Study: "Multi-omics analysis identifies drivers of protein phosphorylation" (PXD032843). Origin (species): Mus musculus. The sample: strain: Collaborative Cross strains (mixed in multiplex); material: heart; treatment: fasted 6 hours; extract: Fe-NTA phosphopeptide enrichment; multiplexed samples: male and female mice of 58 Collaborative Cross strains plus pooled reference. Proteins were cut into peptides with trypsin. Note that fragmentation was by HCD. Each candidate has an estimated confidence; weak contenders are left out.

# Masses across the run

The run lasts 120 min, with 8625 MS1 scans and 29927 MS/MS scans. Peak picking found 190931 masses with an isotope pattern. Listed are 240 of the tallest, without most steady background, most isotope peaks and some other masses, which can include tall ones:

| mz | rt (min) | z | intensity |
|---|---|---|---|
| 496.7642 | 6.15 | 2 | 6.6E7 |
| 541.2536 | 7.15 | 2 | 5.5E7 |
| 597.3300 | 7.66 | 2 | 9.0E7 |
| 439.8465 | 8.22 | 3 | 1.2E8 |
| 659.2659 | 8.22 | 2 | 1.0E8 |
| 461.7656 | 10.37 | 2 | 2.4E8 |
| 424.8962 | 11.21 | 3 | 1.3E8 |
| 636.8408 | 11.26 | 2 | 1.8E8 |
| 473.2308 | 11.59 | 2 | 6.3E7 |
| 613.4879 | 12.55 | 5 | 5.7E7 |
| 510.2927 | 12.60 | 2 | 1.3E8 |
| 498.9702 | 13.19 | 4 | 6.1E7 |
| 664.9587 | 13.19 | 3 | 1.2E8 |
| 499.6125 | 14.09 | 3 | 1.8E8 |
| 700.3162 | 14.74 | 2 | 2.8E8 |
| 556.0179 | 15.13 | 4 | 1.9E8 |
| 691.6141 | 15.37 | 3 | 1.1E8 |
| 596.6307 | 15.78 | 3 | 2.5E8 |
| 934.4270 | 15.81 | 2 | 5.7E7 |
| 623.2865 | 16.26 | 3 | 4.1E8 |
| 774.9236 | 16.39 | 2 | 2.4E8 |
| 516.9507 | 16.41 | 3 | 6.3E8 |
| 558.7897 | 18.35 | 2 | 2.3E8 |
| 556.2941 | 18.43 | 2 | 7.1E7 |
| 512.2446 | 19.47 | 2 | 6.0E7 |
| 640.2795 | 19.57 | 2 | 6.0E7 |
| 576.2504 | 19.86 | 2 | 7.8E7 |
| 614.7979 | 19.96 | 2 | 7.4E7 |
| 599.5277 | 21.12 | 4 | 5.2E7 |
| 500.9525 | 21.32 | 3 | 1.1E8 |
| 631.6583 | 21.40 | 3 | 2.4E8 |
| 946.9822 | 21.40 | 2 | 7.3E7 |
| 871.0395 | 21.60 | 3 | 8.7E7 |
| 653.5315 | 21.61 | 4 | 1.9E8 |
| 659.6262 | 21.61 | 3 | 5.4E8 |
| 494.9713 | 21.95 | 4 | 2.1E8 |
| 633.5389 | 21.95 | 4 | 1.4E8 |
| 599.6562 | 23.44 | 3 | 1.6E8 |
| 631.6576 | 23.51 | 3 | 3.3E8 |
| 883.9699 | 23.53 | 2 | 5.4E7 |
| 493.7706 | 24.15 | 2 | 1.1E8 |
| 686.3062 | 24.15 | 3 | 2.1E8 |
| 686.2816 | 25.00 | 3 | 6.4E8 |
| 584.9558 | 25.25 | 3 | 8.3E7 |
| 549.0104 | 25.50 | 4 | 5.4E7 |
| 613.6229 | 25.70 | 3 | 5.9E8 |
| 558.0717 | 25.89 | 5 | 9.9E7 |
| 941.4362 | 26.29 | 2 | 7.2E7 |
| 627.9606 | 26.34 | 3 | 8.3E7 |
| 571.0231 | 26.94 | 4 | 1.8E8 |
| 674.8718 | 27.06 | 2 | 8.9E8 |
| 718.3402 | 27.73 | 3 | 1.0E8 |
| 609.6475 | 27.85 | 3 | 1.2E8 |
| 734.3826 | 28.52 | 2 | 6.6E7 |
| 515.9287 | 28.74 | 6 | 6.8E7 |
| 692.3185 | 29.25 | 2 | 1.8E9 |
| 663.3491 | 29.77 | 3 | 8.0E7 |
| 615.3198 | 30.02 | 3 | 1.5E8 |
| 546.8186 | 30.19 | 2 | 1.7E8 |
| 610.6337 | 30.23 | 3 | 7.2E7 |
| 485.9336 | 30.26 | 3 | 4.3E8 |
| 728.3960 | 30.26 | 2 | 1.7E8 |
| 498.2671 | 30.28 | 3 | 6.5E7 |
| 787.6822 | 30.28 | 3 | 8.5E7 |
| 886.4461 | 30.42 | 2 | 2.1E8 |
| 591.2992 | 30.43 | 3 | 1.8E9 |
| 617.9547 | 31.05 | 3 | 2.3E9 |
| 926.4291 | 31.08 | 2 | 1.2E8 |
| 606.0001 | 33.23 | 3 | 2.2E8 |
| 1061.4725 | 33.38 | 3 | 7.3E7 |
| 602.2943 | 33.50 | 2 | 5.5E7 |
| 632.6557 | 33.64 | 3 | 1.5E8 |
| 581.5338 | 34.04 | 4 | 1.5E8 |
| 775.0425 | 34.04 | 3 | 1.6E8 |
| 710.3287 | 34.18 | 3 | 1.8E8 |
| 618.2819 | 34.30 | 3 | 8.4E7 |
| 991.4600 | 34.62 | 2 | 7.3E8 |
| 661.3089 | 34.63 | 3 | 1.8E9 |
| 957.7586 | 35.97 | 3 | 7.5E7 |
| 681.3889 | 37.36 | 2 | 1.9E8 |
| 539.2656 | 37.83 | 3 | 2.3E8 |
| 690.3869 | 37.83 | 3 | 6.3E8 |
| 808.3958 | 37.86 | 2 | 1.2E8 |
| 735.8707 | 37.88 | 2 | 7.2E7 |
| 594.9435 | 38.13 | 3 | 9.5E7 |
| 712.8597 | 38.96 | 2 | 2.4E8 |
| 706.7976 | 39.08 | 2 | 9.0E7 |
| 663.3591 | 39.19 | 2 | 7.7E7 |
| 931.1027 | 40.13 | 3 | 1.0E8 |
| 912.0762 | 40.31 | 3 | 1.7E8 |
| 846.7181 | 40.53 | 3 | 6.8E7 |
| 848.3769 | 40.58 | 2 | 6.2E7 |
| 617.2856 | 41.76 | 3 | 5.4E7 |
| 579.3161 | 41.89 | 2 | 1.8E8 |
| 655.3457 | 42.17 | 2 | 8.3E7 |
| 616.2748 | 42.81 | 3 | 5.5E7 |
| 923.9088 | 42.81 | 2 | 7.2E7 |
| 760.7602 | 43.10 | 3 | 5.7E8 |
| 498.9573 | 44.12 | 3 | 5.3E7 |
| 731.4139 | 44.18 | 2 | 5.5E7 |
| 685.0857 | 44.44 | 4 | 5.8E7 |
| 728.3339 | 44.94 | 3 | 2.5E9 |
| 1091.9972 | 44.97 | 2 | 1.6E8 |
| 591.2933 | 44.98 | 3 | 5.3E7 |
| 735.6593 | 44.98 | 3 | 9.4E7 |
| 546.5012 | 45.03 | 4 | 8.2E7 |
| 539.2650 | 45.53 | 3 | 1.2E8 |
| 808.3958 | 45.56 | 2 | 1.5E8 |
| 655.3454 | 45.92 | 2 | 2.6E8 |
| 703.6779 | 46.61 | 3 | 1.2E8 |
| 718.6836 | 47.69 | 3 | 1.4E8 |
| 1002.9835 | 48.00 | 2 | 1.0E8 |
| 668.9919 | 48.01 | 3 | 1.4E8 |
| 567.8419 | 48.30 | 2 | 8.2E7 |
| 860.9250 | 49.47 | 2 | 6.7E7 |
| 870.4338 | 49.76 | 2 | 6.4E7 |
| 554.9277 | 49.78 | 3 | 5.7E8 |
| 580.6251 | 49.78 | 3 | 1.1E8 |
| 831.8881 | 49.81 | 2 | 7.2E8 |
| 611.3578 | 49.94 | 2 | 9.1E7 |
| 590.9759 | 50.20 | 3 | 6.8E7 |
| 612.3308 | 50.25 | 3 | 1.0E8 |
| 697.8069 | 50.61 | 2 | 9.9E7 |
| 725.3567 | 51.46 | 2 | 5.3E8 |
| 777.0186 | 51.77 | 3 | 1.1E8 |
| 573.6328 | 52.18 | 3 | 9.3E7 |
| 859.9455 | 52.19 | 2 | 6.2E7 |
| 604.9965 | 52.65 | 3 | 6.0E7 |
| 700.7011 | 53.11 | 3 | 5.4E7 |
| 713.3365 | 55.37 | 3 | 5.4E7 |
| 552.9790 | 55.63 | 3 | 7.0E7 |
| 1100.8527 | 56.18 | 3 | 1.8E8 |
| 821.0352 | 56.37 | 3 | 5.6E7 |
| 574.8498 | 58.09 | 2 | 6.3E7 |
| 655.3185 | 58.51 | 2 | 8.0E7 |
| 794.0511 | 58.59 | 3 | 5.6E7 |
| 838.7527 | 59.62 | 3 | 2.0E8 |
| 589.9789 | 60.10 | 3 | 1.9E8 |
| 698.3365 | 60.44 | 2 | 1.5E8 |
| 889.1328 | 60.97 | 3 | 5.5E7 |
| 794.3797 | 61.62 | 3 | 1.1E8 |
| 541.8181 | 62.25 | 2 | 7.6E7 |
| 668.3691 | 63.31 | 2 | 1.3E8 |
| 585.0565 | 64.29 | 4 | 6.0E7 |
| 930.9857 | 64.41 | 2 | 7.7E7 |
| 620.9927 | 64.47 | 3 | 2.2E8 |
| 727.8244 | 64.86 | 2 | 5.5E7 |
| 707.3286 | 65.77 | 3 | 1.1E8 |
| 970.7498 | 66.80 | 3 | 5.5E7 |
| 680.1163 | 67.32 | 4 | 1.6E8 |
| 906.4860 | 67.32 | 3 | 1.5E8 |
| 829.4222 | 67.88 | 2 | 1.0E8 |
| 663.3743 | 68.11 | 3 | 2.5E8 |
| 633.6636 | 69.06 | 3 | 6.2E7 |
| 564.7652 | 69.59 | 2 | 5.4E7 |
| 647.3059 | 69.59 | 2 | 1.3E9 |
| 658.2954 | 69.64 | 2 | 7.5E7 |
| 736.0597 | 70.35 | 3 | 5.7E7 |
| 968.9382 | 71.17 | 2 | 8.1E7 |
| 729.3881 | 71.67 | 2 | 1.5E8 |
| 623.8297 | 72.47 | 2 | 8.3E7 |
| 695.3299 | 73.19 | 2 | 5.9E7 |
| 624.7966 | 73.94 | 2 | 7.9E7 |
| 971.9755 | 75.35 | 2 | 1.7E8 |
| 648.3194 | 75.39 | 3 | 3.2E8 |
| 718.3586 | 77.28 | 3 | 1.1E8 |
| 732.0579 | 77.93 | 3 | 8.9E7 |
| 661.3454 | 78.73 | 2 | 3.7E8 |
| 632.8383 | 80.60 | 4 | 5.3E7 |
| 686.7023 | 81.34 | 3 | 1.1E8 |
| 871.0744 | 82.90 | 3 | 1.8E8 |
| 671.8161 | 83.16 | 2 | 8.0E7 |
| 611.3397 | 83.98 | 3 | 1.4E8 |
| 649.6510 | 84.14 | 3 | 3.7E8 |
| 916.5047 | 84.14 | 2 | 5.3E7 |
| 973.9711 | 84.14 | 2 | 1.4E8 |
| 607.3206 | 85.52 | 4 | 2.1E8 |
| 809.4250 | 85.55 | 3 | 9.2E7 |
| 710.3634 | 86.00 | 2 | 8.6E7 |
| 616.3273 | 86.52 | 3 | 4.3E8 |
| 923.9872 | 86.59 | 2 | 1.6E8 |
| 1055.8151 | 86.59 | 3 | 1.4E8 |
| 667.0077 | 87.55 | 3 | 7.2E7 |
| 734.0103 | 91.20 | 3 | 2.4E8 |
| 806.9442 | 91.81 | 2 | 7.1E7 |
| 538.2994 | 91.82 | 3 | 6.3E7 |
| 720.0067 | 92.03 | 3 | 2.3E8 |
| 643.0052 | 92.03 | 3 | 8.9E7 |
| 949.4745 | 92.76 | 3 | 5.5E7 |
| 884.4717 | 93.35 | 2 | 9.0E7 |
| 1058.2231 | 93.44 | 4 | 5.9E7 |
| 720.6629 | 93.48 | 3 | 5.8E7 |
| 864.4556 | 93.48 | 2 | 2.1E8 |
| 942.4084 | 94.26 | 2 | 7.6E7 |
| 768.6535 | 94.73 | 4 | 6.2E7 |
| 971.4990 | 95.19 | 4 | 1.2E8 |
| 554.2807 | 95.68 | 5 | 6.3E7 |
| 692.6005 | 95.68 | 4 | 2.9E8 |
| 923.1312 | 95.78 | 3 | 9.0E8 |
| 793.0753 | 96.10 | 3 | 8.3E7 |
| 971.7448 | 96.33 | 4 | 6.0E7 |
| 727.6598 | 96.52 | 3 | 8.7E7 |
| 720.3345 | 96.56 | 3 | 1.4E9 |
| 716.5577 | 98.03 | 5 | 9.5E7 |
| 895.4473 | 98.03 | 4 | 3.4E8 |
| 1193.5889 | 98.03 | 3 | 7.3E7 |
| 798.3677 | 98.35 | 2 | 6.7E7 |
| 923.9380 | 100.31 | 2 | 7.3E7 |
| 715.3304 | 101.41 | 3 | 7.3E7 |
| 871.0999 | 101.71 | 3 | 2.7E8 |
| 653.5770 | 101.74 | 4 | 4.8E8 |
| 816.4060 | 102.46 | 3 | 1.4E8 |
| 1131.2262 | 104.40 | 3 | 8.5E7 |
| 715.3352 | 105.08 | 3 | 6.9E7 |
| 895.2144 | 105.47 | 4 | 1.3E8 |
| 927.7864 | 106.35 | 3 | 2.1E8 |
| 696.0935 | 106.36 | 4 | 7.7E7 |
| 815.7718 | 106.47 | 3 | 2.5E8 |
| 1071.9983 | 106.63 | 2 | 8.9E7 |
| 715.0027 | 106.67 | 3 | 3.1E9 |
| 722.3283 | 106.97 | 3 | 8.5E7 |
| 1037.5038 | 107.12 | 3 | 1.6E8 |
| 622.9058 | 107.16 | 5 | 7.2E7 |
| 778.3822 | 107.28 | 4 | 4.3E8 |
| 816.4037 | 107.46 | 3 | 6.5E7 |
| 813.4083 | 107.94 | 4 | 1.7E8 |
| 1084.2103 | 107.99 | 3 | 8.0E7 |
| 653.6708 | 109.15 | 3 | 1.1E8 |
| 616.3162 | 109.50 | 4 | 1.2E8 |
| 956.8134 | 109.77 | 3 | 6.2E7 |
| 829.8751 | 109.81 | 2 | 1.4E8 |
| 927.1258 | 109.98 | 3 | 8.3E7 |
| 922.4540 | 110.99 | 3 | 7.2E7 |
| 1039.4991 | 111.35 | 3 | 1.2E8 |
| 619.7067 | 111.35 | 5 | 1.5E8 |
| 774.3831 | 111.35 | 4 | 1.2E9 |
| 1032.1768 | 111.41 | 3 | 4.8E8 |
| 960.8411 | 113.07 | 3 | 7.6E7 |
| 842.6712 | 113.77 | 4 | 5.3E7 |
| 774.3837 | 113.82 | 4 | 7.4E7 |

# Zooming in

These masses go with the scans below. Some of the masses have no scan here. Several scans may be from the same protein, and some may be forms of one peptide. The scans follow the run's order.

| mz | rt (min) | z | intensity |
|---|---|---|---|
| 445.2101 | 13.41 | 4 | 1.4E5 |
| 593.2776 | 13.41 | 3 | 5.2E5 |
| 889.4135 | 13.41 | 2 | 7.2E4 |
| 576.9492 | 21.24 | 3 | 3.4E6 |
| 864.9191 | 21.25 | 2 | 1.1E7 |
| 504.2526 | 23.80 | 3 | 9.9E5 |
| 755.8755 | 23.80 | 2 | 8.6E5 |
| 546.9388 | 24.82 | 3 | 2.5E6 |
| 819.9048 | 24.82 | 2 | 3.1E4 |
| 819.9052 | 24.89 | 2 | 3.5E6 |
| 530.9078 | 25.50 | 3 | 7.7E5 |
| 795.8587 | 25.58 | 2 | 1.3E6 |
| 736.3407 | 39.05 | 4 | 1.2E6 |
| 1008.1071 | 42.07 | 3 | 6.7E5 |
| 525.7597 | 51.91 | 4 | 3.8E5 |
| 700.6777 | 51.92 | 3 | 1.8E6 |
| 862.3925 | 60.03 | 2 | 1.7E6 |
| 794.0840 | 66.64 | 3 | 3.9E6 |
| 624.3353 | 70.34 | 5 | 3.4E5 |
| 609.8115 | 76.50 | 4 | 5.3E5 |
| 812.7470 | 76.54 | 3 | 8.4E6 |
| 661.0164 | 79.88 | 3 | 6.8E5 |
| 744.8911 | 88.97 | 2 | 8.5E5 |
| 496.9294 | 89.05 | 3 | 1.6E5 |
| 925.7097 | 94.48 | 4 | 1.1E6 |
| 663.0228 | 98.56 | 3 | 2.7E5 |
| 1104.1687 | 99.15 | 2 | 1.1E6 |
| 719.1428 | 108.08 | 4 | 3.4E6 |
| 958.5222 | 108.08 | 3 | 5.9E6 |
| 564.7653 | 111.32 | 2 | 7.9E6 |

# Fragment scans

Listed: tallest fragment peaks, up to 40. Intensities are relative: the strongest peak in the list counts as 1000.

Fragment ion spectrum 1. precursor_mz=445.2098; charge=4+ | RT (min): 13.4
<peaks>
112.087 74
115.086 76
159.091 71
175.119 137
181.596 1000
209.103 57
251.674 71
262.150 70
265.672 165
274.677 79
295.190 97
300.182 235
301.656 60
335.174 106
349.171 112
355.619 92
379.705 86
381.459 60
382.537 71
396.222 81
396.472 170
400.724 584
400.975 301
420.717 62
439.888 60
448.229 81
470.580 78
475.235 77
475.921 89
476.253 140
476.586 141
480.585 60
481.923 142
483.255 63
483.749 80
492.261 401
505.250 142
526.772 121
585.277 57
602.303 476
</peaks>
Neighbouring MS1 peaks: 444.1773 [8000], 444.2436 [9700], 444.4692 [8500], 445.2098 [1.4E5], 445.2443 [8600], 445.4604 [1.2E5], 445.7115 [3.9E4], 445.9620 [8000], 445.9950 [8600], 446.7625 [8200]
Suggested sequence: [TMTpro]-S[Phospho]RS[Phospho]PQRPGWSR
Conf.: 99%
Protein: Serine/arginine repetitive matrix protein 2 (Srrm2, Q8BTI8)
Fragment ions: 112.09 (R-NH3 immonium); 159.09 (W immonium); 175.12 (y(1)+); 262.15 (y(2)+); 265.67 (b(2)-H3PO4++); 301.66 (y(5)++); 349.17 (b(3)-H3PO4++); 379.71 (y(6)++); 420.72 (precursor-H3PO4++++); 448.23 (y(3)+); 483.26 (y(8)-H2O++); 483.75 (y(8)-NH3++); 492.26 (y(8)++); 505.25 (y(4)+); 526.77 (y(9)-H3PO4++); 585.28 (y(5)-NH3+); 602.30 (y(5)+)

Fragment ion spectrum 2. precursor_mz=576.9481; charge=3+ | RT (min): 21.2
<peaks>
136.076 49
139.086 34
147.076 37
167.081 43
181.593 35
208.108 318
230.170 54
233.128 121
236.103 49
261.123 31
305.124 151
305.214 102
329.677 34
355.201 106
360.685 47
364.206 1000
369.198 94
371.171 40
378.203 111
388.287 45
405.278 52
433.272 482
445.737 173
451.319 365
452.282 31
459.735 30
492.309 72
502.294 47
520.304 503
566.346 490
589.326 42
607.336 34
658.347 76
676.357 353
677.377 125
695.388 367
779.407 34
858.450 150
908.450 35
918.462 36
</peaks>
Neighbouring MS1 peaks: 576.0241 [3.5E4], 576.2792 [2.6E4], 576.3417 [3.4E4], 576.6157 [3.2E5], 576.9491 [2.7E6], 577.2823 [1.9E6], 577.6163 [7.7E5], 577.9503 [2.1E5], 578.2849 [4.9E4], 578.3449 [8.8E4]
Suggested sequence: [TMTpro]-QSSS[Phospho]PYEDK[TMTpro]
Conf.: 98%
Protein: Serine/arginine repetitive matrix protein 2 (Srrm2, Q8BTI8)
Fragment ions: 136.08 (Y immonium); 233.13 (internal PY-CO); 261.12 (internal PY); 305.21 (whole tag); 405.28 (a(1)+); 433.27 (b(1)+); 451.32 (y(1)+); 492.31 (a(2)+); 502.29 (b(2)-H2O+); 520.30 (b(2)+); 566.35 (y(2)+); 589.33 (b(3)-H2O+); 607.34 (b(3)+); 676.36 (b(4)-H3PO4+); 677.38 (y(3)-H2O+); 695.39 (y(3)+); 858.45 (y(4)+)

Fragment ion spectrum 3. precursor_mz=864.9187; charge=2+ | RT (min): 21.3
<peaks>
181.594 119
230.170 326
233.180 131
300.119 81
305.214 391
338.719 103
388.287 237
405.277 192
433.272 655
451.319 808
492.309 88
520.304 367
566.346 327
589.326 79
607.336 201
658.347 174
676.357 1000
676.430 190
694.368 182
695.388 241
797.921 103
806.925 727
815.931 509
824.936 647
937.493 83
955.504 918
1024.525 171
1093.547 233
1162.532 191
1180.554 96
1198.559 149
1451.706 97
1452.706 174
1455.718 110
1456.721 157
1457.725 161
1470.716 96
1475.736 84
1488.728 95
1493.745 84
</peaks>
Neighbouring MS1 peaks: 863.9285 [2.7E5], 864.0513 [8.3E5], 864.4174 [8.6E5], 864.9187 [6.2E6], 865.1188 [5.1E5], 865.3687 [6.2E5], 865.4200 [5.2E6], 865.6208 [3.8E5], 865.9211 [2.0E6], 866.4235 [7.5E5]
Same neutral mass as scan 2, in a different charge state and at about the same time. The peaks in common include that scan's b(1)+, b(2)+, b(3)+, y(1)+, y(2)+ and y(3)+.
Suggested sequence: [TMTpro]-QSSS[Phospho]PYEDK[TMTpro]
Conf.: 99%
Protein: Serine/arginine repetitive matrix protein 2 (Srrm2, Q8BTI8)
Fragment ions: 305.21 (whole tag); 405.28 (a(1)+); 433.27 (b(1)+); 451.32 (y(1)+); 492.31 (a(2)+); 520.30 (b(2)+); 566.35 (y(2)+); 589.33 (b(3)-H2O+); 607.34 (b(3)+); 676.36 (b(4)-H3PO4+); 695.39 (y(3)+); 815.93 (precursor-H3PO4++); 937.49 (y(5)-H2O+); 955.50 (y(5)+); 1024.53 (y(6)-H3PO4+)

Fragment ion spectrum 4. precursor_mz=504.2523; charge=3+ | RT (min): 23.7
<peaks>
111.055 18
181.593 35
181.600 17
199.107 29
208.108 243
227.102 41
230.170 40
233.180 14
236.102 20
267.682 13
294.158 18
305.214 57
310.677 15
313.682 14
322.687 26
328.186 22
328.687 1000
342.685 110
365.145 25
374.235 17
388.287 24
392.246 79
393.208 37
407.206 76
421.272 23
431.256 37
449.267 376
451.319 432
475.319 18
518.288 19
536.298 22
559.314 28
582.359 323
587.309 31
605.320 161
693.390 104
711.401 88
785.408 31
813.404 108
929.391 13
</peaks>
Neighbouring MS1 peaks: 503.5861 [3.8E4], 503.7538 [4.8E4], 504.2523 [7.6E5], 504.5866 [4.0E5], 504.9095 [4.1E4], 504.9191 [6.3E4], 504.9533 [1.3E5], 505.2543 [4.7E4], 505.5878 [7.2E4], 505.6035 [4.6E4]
Suggested sequence: [TMTpro]-SGSS[Phospho]PEMK[TMTpro]
Conf.: 98%
Protein: Serine/arginine repetitive matrix protein 2 (Srrm2, Q8BTI8)
Fragment ions: 199.11 (internal PE-CO); 227.10 (internal PE); 305.21 (whole tag); 392.25 (b(1)+); 421.27 (a(2)+); 431.26 (b(2)-H2O+); 449.27 (b(2)+); 451.32 (y(1)+); 518.29 (b(3)-H2O+); 536.30 (b(3)+); 582.36 (y(2)+); 605.32 (b(4)-H3PO4+); 693.39 (y(3)-H2O+); 711.40 (y(3)+); 929.39 (b(6)+)

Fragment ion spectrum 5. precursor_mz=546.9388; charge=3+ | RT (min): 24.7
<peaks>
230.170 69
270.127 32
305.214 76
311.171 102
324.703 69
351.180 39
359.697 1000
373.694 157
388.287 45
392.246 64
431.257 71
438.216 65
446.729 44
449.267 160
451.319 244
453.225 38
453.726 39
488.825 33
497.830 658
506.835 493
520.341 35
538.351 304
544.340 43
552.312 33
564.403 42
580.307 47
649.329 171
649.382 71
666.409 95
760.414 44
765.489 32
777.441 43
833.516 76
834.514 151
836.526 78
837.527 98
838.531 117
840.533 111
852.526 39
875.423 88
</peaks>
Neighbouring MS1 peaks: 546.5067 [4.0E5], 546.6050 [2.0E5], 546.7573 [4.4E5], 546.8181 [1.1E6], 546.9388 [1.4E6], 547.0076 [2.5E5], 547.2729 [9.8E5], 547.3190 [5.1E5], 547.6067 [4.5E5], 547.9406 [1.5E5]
Suggested sequence: [TMTpro]-SGMS[Phospho]PEQSK[TMTpro]
Conf.: 99%
Protein: Serine/arginine repetitive matrix protein 2 (Srrm2, Q8BTI8)
Fragment ions: 305.21 (whole tag); 324.70 (y(3)-H2O++); 392.25 (b(1)+); 431.26 (b(2)-H2O+); 449.27 (b(2)+); 451.32 (y(1)+); 520.34 (y(2)-H2O+); 538.35 (y(2)+); 552.31 (a(3)+); 580.31 (b(3)+); 649.33 (b(4)-H3PO4+); 649.38 (y(3)-NH3+); 666.41 (y(3)+); 777.44 (y(4)-H2O+); 875.42 (b(6)-H3PO4+)

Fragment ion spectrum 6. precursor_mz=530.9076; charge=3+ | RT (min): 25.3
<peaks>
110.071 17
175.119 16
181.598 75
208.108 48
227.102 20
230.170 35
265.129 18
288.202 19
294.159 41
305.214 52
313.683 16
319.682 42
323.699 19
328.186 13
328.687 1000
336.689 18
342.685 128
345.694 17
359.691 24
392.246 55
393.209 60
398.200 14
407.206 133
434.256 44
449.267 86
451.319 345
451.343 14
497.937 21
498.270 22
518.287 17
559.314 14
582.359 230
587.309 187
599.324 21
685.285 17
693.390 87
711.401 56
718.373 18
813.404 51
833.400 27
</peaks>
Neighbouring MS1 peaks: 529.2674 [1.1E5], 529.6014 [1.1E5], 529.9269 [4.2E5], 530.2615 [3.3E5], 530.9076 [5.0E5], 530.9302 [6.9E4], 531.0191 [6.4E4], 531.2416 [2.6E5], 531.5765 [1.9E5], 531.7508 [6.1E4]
Compared with scan 4, this peptide measures about 79.97 Da heavier. Recurring here: that scan's b(1)+, b(2)+, y(1)+, y(2)+ and y(3)+.
Suggested sequence: [TMTpro]-SGS[Phospho]S[Phospho]PEMK[TMTpro]
Conf.: 99%
Protein: Serine/arginine repetitive matrix protein 2 (Srrm2, Q8BTI8)
Fragment ions: 305.21 (whole tag); 392.25 (b(1)+); 449.27 (b(2)+); 451.32 (y(1)+); 518.29 (b(3)-H3PO4+); 582.36 (y(2)+); 685.29 (b(4)-H3PO4+); 693.39 (y(3)-H2O+); 711.40 (y(3)+)

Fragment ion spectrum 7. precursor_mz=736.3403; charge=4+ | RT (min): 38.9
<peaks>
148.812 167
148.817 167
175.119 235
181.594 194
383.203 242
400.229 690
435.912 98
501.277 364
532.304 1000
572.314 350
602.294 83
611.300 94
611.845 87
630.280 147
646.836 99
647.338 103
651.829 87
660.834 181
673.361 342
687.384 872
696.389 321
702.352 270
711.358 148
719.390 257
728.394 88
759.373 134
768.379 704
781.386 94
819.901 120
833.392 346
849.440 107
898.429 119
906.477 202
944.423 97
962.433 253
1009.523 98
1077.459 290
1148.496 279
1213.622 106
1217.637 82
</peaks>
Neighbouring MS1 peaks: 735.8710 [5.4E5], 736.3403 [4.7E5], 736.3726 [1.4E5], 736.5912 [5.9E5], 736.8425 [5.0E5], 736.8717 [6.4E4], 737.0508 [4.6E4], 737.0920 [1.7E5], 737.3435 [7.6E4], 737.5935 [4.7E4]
Suggested sequence: [TMTpro]-SGT[Phospho]PPRPGSVTNMQADEC[Carbamidomethyl]TATPQR
Conf.: 60%
Next best: [TMTpro]-S[Phospho]GTPPRPGSVTNMQADEC[Carbamidomethyl]TATPQR, probability 35%
Protein: Serine/arginine repetitive matrix protein 2 (Srrm2, Q8BTI8)
Fragment ions (best match): 175.12 (y(1)+); 383.20 (y(3)-NH3+); 400.23 (y(3)+); 501.28 (y(4)+); 532.30 (b(3)-H3PO4+); 572.31 (y(5)+); 611.30 (b(9)++); 611.85 (b(10)-H3PO4++); 630.28 (b(3)+); 651.83 (b(10)-H2O++); 660.83 (b(10)++); 673.36 (y(6)+); 702.35 (b(11)-H2O++); 711.36 (b(11)++); 719.39 (b(12)-H3PO4++); 759.37 (b(12)-H2O++); 768.38 (b(12)++); 833.39 (y(7)+); 944.42 (y(8)-H2O+); 962.43 (y(8)+); 1077.46 (y(9)+); 1148.50 (y(10)+)

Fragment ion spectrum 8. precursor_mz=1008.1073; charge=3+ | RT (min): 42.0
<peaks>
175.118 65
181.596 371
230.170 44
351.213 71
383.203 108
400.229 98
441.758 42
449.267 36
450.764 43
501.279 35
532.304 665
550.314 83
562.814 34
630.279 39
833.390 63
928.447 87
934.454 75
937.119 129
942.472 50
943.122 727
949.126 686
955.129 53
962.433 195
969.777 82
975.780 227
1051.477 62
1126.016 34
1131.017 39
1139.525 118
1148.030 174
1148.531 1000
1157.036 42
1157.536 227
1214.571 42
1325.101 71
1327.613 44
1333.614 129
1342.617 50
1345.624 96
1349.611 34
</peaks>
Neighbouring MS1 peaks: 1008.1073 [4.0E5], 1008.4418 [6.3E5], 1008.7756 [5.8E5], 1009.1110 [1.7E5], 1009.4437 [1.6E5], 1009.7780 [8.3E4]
Suggested sequence: [TMTpro]-SGT[Phospho]PPRPGS[Phospho]VTNMQADEC[Carbamidomethyl]TATPQR
Conf.: 50%
Next best: [TMTpro]-SGT[Phospho]PPRPGSVT[Phospho]NMQADEC[Carbamidomethyl]TATPQR, probability 35%; none of these, probability 15%
Protein: Serine/arginine repetitive matrix protein 2 (Srrm2, Q8BTI8)
Fragment ions (best match): 175.12 (y(1)+); 351.21 (internal PPR); 383.20 (y(3)-NH3+); 400.23 (y(3)+); 441.76 (b(6)-H3PO4++); 449.27 (b(2)+); 501.28 (y(4)+); 532.30 (b(3)-H3PO4+); 630.28 (b(3)+); 833.39 (y(7)+); 962.43 (y(8)+); 1148.03 (y(21)-H3PO4++)

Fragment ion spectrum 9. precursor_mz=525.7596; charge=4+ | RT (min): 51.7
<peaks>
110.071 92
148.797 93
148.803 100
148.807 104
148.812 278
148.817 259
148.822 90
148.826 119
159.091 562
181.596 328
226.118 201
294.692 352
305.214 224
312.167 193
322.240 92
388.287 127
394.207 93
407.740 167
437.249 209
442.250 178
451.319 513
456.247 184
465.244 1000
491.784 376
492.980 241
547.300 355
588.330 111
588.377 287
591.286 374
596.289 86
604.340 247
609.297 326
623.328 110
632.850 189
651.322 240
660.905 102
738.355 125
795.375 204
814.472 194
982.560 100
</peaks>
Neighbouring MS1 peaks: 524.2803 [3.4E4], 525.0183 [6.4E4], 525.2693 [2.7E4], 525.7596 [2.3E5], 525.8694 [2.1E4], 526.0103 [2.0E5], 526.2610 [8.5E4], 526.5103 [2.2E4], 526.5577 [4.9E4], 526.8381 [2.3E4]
Suggested sequence: [TMTpro]-C[Carbamidomethyl]WSGPQVS[Phospho]PEHK[TMTpro]
Conf.: 99%
Protein: Serine/arginine repetitive matrix protein 2 (Srrm2, Q8BTI8)
Fragment ions: 110.07 (H immonium); 159.09 (W immonium); 226.12 (internal PQ); 294.69 (y(2)++); 305.21 (whole tag); 407.74 (y(4)++); 437.25 (a(1)+); 442.25 (y(5)-H3PO4++); 451.32 (y(1)+); 465.24 (b(1)+); 491.78 (y(6)-H3PO4++); 588.38 (y(2)+); 596.29 (y(7)-NH3++); 604.34 (y(8)-H3PO4++); 623.33 (a(2)+); 632.85 (y(9)-H3PO4++); 651.32 (b(2)+); 738.36 (b(3)+); 795.38 (b(4)+); 814.47 (y(4)+); 982.56 (y(6)-H3PO4+)

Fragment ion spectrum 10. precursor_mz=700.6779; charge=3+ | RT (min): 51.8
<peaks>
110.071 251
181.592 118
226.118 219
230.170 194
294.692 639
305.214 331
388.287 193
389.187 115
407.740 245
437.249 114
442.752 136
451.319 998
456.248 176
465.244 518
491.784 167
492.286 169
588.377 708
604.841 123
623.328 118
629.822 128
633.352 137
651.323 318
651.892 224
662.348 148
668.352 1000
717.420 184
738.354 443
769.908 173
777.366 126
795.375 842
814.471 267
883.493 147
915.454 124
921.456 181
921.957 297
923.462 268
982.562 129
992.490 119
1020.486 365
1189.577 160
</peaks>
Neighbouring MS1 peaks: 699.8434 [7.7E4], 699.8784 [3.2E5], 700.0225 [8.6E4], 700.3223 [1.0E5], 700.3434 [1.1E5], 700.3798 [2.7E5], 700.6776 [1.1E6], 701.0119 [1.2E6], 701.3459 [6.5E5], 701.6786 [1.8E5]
The same neutral mass as scan 9, at another charge and at about the same time. Shared peaks include that scan's b(2)+, b(3)+, b(4)+, y(1)+, y(2)+, y(2)++, y(4)+ and y(4)++.
Suggested sequence: [TMTpro]-C[Carbamidomethyl]WSGPQVS[Phospho]PEHK[TMTpro]
Conf.: 99%
Protein: Serine/arginine repetitive matrix protein 2 (Srrm2, Q8BTI8)
Fragment ions: 110.07 (H immonium); 226.12 (internal PQ); 294.69 (y(2)++); 305.21 (whole tag); 407.74 (y(4)++); 437.25 (a(1)+); 451.32 (y(1)+); 465.24 (b(1)+); 491.78 (y(6)-H3PO4++); 492.29 (y(6)-H3PO4++ M+1); 588.38 (y(2)+); 623.33 (a(2)+); 651.32 (b(2)+); 717.42 (y(3)+); 738.35 (b(3)+); 777.37 (b(4)-H2O+); 795.38 (b(4)+); 814.47 (y(4)+); 883.49 (y(5)-H3PO4+); 982.56 (y(6)-H3PO4+); 992.49 (a(6)+); 1020.49 (b(6)+)

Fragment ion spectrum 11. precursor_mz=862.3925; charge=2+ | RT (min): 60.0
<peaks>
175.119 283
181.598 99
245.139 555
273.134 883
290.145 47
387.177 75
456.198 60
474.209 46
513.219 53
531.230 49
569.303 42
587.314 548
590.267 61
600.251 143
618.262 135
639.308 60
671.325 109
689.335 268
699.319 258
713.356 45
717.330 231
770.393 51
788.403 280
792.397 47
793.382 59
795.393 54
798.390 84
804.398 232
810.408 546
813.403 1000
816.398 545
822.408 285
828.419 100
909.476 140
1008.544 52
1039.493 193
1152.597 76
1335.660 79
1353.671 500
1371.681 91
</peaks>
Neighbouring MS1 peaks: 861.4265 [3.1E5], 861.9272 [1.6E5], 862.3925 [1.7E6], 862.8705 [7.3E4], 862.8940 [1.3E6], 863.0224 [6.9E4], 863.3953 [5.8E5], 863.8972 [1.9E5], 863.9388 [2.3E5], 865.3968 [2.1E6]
Suggested sequence: none found

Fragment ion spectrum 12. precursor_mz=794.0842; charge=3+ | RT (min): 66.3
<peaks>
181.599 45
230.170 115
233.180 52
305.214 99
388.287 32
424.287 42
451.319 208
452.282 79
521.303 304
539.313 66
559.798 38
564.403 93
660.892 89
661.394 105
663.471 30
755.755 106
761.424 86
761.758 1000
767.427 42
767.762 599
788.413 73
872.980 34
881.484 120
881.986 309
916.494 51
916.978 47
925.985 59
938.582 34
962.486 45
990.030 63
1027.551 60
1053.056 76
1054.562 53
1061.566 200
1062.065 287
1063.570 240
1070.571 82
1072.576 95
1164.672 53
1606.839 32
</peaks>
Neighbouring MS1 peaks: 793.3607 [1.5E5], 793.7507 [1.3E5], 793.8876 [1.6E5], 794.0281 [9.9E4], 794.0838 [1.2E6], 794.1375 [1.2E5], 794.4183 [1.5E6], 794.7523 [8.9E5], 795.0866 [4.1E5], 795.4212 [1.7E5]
Suggested sequence: [TMTpro]-FS[Phospho]PTQDRPESSTVLK[TMTpro]
Conf.: 85%
Next best: [TMTpro]-FSPT[Phospho]QDRPESSTVLK[TMTpro], probability 10%
Protein: Serine/arginine repetitive matrix protein 2 (Srrm2, Q8BTI8)
Fragment ions (best match): 305.21 (whole tag); 424.29 (a(1)+); 451.32 (y(1)+); 452.28 (b(1)+); 521.30 (b(2)-H3PO4+); 559.80 (b(7)-H3PO4++); 564.40 (y(2)+); 660.89 (y(9)++); 661.39 (y(9)++ M+1); 663.47 (y(3)+); 761.42 (precursor-H3PO4+++); 788.41 (precursor-NH3+++); 881.48 (y(13)++); 938.58 (y(6)+); 962.49 (b(6)-H3PO4+); 1164.67 (y(8)+)

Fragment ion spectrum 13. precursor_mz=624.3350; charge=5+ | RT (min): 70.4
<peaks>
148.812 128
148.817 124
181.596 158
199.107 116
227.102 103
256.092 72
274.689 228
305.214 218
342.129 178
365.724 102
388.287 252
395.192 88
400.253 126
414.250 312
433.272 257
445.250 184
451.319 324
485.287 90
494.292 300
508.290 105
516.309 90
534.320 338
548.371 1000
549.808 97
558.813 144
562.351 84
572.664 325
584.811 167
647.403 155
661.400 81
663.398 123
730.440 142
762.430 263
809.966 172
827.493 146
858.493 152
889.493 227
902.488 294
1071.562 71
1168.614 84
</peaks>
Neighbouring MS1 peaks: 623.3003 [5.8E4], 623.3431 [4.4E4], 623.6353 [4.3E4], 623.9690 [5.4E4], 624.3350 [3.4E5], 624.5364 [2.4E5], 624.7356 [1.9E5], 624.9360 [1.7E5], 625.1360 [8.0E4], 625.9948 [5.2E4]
Suggested sequence: [TMTpro]-QTLDAS[Phospho]LTSTPPAEK[TMTpro]PEDPK[TMTpro]
Conf.: 95%
Protein: Mitochondrial potassium channel ATP-binding subunit (Abcb8, Q9CXJ4)
Fragment ions: 199.11 (internal TP); 227.10 (internal PE); 274.69 (y(2)++); 305.21 (whole tag); 342.13 (internal PED); 395.19 (internal PPAE); 433.27 (b(1)+); 445.25 (y(5)++); 451.32 (y(1)+); 516.31 (b(2)-H2O+); 534.32 (b(2)+); 548.37 (y(2)+); 562.35 (internal EK[TMTpro]); 572.66 (y(10)+++); 647.40 (b(3)+); 661.40 (y(6)++); 663.40 (y(3)+); 730.44 (internal PAEK[TMTpro]); 762.43 (b(4)+); 809.97 (y(9)++); 827.49 (internal PPAEK[TMTpro]); 858.49 (y(10)++); 889.49 (y(5)+); 902.49 (b(6)-H3PO4+)

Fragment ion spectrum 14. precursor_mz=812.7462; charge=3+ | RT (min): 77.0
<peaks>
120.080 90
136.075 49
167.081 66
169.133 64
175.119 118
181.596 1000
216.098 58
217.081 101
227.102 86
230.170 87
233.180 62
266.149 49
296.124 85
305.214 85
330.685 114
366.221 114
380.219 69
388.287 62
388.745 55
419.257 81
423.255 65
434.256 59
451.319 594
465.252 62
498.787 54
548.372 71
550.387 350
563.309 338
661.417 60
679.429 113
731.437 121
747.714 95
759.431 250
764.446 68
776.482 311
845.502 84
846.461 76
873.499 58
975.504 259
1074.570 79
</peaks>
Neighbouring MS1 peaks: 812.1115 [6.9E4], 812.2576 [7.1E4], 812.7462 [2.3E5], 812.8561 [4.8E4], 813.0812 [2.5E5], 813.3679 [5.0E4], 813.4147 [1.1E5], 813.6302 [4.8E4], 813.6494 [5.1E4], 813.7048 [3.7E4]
Suggested sequence: [TMTpro]-NSGPVSEVNTGFS[Phospho]PEVK[TMTpro]
Conf.: 98%
Protein: Serine/arginine repetitive matrix protein 2 (Srrm2, Q8BTI8)
Fragment ions: 120.08 (F immonium); 216.10 (internal NT); 217.08 (internal SE); 227.10 (internal PE); 305.21 (whole tag); 388.75 (y(4)++); 419.26 (b(1)+); 423.26 (y(5)-H3PO4++); 451.32 (y(1)+); 550.39 (y(2)+); 563.31 (b(3)+); 661.42 (y(3)-H2O+); 679.43 (y(3)+); 731.44 (a(5)+); 759.43 (b(5)+); 776.48 (y(4)+); 845.50 (y(5)-H3PO4+); 846.46 (b(6)+); 975.50 (b(7)+); 1074.57 (b(8)+)

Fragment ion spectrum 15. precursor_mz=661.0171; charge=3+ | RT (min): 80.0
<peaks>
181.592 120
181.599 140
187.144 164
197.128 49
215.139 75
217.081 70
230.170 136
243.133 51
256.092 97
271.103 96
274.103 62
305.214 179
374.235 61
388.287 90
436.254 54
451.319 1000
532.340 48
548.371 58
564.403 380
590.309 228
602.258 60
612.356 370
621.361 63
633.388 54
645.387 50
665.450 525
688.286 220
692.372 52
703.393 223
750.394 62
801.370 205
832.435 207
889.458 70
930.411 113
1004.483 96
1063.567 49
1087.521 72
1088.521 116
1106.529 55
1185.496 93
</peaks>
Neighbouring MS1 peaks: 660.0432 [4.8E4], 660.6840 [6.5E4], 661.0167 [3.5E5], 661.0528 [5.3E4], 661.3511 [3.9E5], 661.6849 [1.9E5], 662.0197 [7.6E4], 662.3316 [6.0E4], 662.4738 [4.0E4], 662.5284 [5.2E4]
Suggested sequence: not identified

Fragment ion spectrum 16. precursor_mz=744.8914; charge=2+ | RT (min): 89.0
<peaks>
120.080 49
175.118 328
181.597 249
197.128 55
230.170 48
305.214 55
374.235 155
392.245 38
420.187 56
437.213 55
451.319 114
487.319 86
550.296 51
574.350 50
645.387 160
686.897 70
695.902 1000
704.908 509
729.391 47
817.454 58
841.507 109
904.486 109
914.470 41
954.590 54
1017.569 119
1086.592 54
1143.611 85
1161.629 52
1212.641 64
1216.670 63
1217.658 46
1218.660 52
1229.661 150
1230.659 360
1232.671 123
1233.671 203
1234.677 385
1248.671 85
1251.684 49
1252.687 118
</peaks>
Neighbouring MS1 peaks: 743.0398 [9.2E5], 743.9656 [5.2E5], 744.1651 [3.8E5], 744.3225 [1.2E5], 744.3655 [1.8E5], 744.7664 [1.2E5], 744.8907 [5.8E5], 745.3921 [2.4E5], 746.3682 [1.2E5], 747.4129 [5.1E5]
Suggested sequence: [TMTpro]-S[Phospho]ISAPVIFDR
Conf.: 99%
Protein: Sorting nexin-2 (Snx2, Q9CWK8)
Fragment ions: 120.08 (F immonium); 175.12 (y(1)+); 197.13 (internal PV); 305.21 (whole tag); 420.19 (y(3)-NH3+); 437.21 (y(3)+); 487.32 (b(2)-H3PO4+); 550.30 (y(4)+); 574.35 (b(3)-H3PO4+); 645.39 (b(4)-H3PO4+); 695.90 (precursor-H3PO4++); 729.39 (y(6)-NH3+); 817.45 (y(7)+); 841.51 (b(6)-H3PO4+); 904.49 (y(8)+); 954.59 (b(7)-H3PO4+); 1017.57 (y(9)+)

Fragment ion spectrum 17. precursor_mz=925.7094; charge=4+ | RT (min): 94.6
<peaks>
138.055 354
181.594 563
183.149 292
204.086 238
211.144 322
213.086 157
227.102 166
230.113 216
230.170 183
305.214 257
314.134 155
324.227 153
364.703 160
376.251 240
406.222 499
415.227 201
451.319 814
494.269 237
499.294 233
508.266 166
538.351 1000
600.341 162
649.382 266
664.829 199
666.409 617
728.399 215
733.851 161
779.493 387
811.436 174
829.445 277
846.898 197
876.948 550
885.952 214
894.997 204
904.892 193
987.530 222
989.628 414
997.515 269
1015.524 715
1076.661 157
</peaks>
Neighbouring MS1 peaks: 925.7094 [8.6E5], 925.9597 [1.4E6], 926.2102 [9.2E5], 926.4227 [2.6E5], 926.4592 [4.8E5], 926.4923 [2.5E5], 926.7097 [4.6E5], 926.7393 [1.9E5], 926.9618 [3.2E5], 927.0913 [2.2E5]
Suggested sequence: [TMTpro]-GHTQTWPDTSS[Phospho]PEVMQTQVESPLLQSK[TMTpro]
Conf.: 80%
Next best: [TMTpro]-GHTQTWPDTS[Phospho]SPEVMQTQVESPLLQSK[TMTpro], probability 15%
Protein: Serine/arginine repetitive matrix protein 2 (Srrm2, Q8BTI8)
Fragment ions (best match): 183.15 (internal PL-CO); 211.14 (internal PL); 213.09 (internal PD); 227.10 (internal PE); 230.11 (internal TQ); 305.21 (whole tag); 314.13 (internal PDT); 324.23 (internal PLL); 364.70 (b(4)++); 406.22 (b(5)-H2O++); 415.23 (b(5)++); 451.32 (y(1)+); 499.29 (b(2)+); 508.27 (b(6)++); 538.35 (y(2)+); 600.34 (b(3)+); 649.38 (y(3)-NH3+); 664.83 (b(9)++); 666.41 (y(3)+); 728.40 (b(4)+); 779.49 (y(4)+); 811.44 (b(5)-H2O+); 829.45 (b(5)+); 904.89 (b(13)++); 987.53 (a(6)+); 989.63 (y(6)+); 997.52 (b(6)-H2O+); 1015.52 (b(6)+); 1076.66 (y(7)+)

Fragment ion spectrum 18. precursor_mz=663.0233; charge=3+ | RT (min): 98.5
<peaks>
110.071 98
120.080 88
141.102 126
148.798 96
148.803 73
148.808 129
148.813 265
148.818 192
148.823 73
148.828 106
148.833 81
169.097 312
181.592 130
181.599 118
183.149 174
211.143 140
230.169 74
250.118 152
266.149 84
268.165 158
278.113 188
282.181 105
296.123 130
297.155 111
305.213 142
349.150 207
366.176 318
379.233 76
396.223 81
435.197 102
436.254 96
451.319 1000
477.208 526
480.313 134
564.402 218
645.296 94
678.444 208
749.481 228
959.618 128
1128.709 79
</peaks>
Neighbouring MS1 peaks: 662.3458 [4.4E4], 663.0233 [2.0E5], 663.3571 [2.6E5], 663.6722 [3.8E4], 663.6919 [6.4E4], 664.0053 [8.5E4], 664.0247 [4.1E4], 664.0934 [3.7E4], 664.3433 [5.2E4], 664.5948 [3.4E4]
Suggested sequence: [Acetyl]-SS[Phospho]PAQPAVPAPLANLK[TMTpro]
Conf.: 80%
Next best: [Acetyl]-S[Phospho]SPAQPAVPAPLANLK[TMTpro], probability 10%
Protein: Aldehyde dehydrogenase, cytosolic 1 (Aldh1a7, O35945)
Fragment ions (best match): 266.15 (internal PAP); 268.17 (internal PAV); 282.18 (internal APL); 296.12 (b(3)-H3PO4+); 297.16 (internal PAQ); 305.21 (whole tag); 379.23 (internal PAPL); 396.22 (internal QPAV); 436.25 (internal PAVPA); 451.32 (y(1)+); 480.31 (y(6)++); 564.40 (y(2)+); 678.44 (y(3)+); 749.48 (y(4)+); 959.62 (y(6)+)

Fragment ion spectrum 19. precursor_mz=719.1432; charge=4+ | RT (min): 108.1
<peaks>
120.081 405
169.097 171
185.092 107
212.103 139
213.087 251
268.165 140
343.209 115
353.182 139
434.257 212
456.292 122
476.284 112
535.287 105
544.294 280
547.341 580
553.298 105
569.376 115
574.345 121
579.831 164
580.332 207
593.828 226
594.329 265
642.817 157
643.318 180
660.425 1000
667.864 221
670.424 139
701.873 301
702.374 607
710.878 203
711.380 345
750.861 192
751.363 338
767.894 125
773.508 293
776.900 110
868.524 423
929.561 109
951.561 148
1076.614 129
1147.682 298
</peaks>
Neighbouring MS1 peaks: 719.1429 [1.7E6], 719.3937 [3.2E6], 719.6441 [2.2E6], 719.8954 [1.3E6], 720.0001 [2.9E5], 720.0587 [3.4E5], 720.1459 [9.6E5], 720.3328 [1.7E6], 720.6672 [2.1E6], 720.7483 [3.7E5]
Suggested sequence: [TMTpro]-ELILSSEPSPAVTPVT[Phospho]PTTLIAPR
Conf.: 99%
Protein: Sorting nexin-2 (Snx2, Q9CWK8)
Fragment ions: 169.10 (internal PA); 185.09 (internal PS); 268.17 (internal PAV); 343.21 (y(3)+); 353.18 (internal PSPA); 434.26 (b(1)+); 456.29 (y(4)+); 476.28 (y(9)-H3PO4++); 547.34 (b(2)+); 553.30 (internal PSPAVT); 569.38 (y(5)+); 574.35 (y(11)-H3PO4++); 660.43 (b(3)+); 670.42 (y(6)+); 773.51 (b(4)+); 868.52 (y(8)+); 929.56 (b(6)-H2O+); 951.56 (y(9)-H3PO4+); 1076.61 (b(7)+); 1147.68 (y(11)-H3PO4+)

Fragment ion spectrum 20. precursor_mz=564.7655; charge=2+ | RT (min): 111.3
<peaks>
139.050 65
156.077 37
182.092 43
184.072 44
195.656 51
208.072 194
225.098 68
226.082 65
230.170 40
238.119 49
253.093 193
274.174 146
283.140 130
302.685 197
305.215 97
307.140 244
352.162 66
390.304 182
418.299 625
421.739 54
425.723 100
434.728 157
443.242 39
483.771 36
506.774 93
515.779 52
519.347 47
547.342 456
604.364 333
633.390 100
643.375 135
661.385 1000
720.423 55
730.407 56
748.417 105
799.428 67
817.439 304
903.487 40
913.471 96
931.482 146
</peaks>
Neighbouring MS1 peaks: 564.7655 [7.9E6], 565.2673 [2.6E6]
Suggested sequence: unidentified

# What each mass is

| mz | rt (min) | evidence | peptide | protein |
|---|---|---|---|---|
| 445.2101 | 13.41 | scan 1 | [TMTpro]-S[Phospho]RS[Phospho]PQRPGWSR | Srrm2 |
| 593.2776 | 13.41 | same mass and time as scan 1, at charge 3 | [TMTpro]-S[Phospho]RS[Phospho]PQRPGWSR | Srrm2 |
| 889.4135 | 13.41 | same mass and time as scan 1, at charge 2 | [TMTpro]-S[Phospho]RS[Phospho]PQRPGWSR | Srrm2 |
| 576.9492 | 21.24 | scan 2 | [TMTpro]-QSSS[Phospho]PYEDK[TMTpro] | Srrm2 |
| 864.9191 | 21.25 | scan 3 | [TMTpro]-QSSS[Phospho]PYEDK[TMTpro] | Srrm2 |
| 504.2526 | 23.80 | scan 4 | [TMTpro]-SGSS[Phospho]PEMK[TMTpro] | Srrm2 |
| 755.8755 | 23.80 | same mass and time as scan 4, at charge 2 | [TMTpro]-SGSS[Phospho]PEMK[TMTpro] | Srrm2 |
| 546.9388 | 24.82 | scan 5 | [TMTpro]-SGMS[Phospho]PEQSK[TMTpro] | Srrm2 |
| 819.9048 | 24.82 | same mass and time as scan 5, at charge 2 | [TMTpro]-SGMS[Phospho]PEQSK[TMTpro] | Srrm2 |
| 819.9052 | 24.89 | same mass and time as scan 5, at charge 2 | [TMTpro]-SGMS[Phospho]PEQSK[TMTpro] | Srrm2 |
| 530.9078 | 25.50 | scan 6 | [TMTpro]-SGS[Phospho]S[Phospho]PEMK[TMTpro] | Srrm2 |
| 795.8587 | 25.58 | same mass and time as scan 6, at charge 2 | [TMTpro]-SGS[Phospho]S[Phospho]PEMK[TMTpro] | Srrm2 |
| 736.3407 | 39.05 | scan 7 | [TMTpro]-SGT[Phospho]PPRPGSVTNMQADEC[Carbamidomethyl]TATPQR (site uncertain) | Srrm2 |
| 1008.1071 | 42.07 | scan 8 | [TMTpro]-SGT[Phospho]PPRPGS[Phospho]VTNMQADEC[Carbamidomethyl]TATPQR (site uncertain) | Srrm2 |
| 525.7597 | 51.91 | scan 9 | [TMTpro]-C[Carbamidomethyl]WSGPQVS[Phospho]PEHK[TMTpro] | Srrm2 |
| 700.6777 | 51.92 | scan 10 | [TMTpro]-C[Carbamidomethyl]WSGPQVS[Phospho]PEHK[TMTpro] | Srrm2 |
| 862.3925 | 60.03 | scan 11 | no label | - |
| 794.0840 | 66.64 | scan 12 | [TMTpro]-FS[Phospho]PTQDRPESSTVLK[TMTpro] (site uncertain) | Srrm2 |
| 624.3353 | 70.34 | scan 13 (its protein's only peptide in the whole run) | [TMTpro]-QTLDAS[Phospho]LTSTPPAEK[TMTpro]PEDPK[TMTpro] | Abcb8 (rests on one peptide) |
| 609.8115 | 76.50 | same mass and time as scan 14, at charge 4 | [TMTpro]-NSGPVSEVNTGFS[Phospho]PEVK[TMTpro] | Srrm2 |
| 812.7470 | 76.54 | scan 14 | [TMTpro]-NSGPVSEVNTGFS[Phospho]PEVK[TMTpro] | Srrm2 |
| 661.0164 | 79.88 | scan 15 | no label | - |
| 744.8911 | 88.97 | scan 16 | [TMTpro]-S[Phospho]ISAPVIFDR | Snx2 |
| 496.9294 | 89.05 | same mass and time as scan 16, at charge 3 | [TMTpro]-S[Phospho]ISAPVIFDR | Snx2 |
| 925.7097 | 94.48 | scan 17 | [TMTpro]-GHTQTWPDTSS[Phospho]PEVMQTQVESPLLQSK[TMTpro] (site uncertain) | Srrm2 |
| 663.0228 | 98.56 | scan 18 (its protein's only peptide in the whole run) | [Acetyl]-SS[Phospho]PAQPAVPAPLANLK[TMTpro] (site uncertain) | Aldh1a7 (rests on one peptide) |
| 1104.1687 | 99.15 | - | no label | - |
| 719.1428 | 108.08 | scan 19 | [TMTpro]-ELILSSEPSPAVTPVT[Phospho]PTTLIAPR | Snx2 |
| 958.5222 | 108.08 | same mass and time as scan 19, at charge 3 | [TMTpro]-ELILSSEPSPAVTPVT[Phospho]PTTLIAPR | Snx2 |
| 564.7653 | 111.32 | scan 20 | no label | - |

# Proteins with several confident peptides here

- Scans 1, 2, 3, 4, 5, 6, 7, 8, 9, 10, 12, 14 and 17: 9 peptides of Serine/arginine repetitive matrix protein 2 (Srrm2, Q8BTI8). These scans cover residues 330-338, 531-541, 821-844, 1028-1054, 1094-1102, 1150-1164, 1262-1273, 1293-1309 and 1554-1561 of its 2703 residues.
- Scans 16 and 19: 2 peptides of Sorting nexin-2 (Snx2, Q9CWK8). These scans cover residues 89-112 and 117-126 of its 519 residues.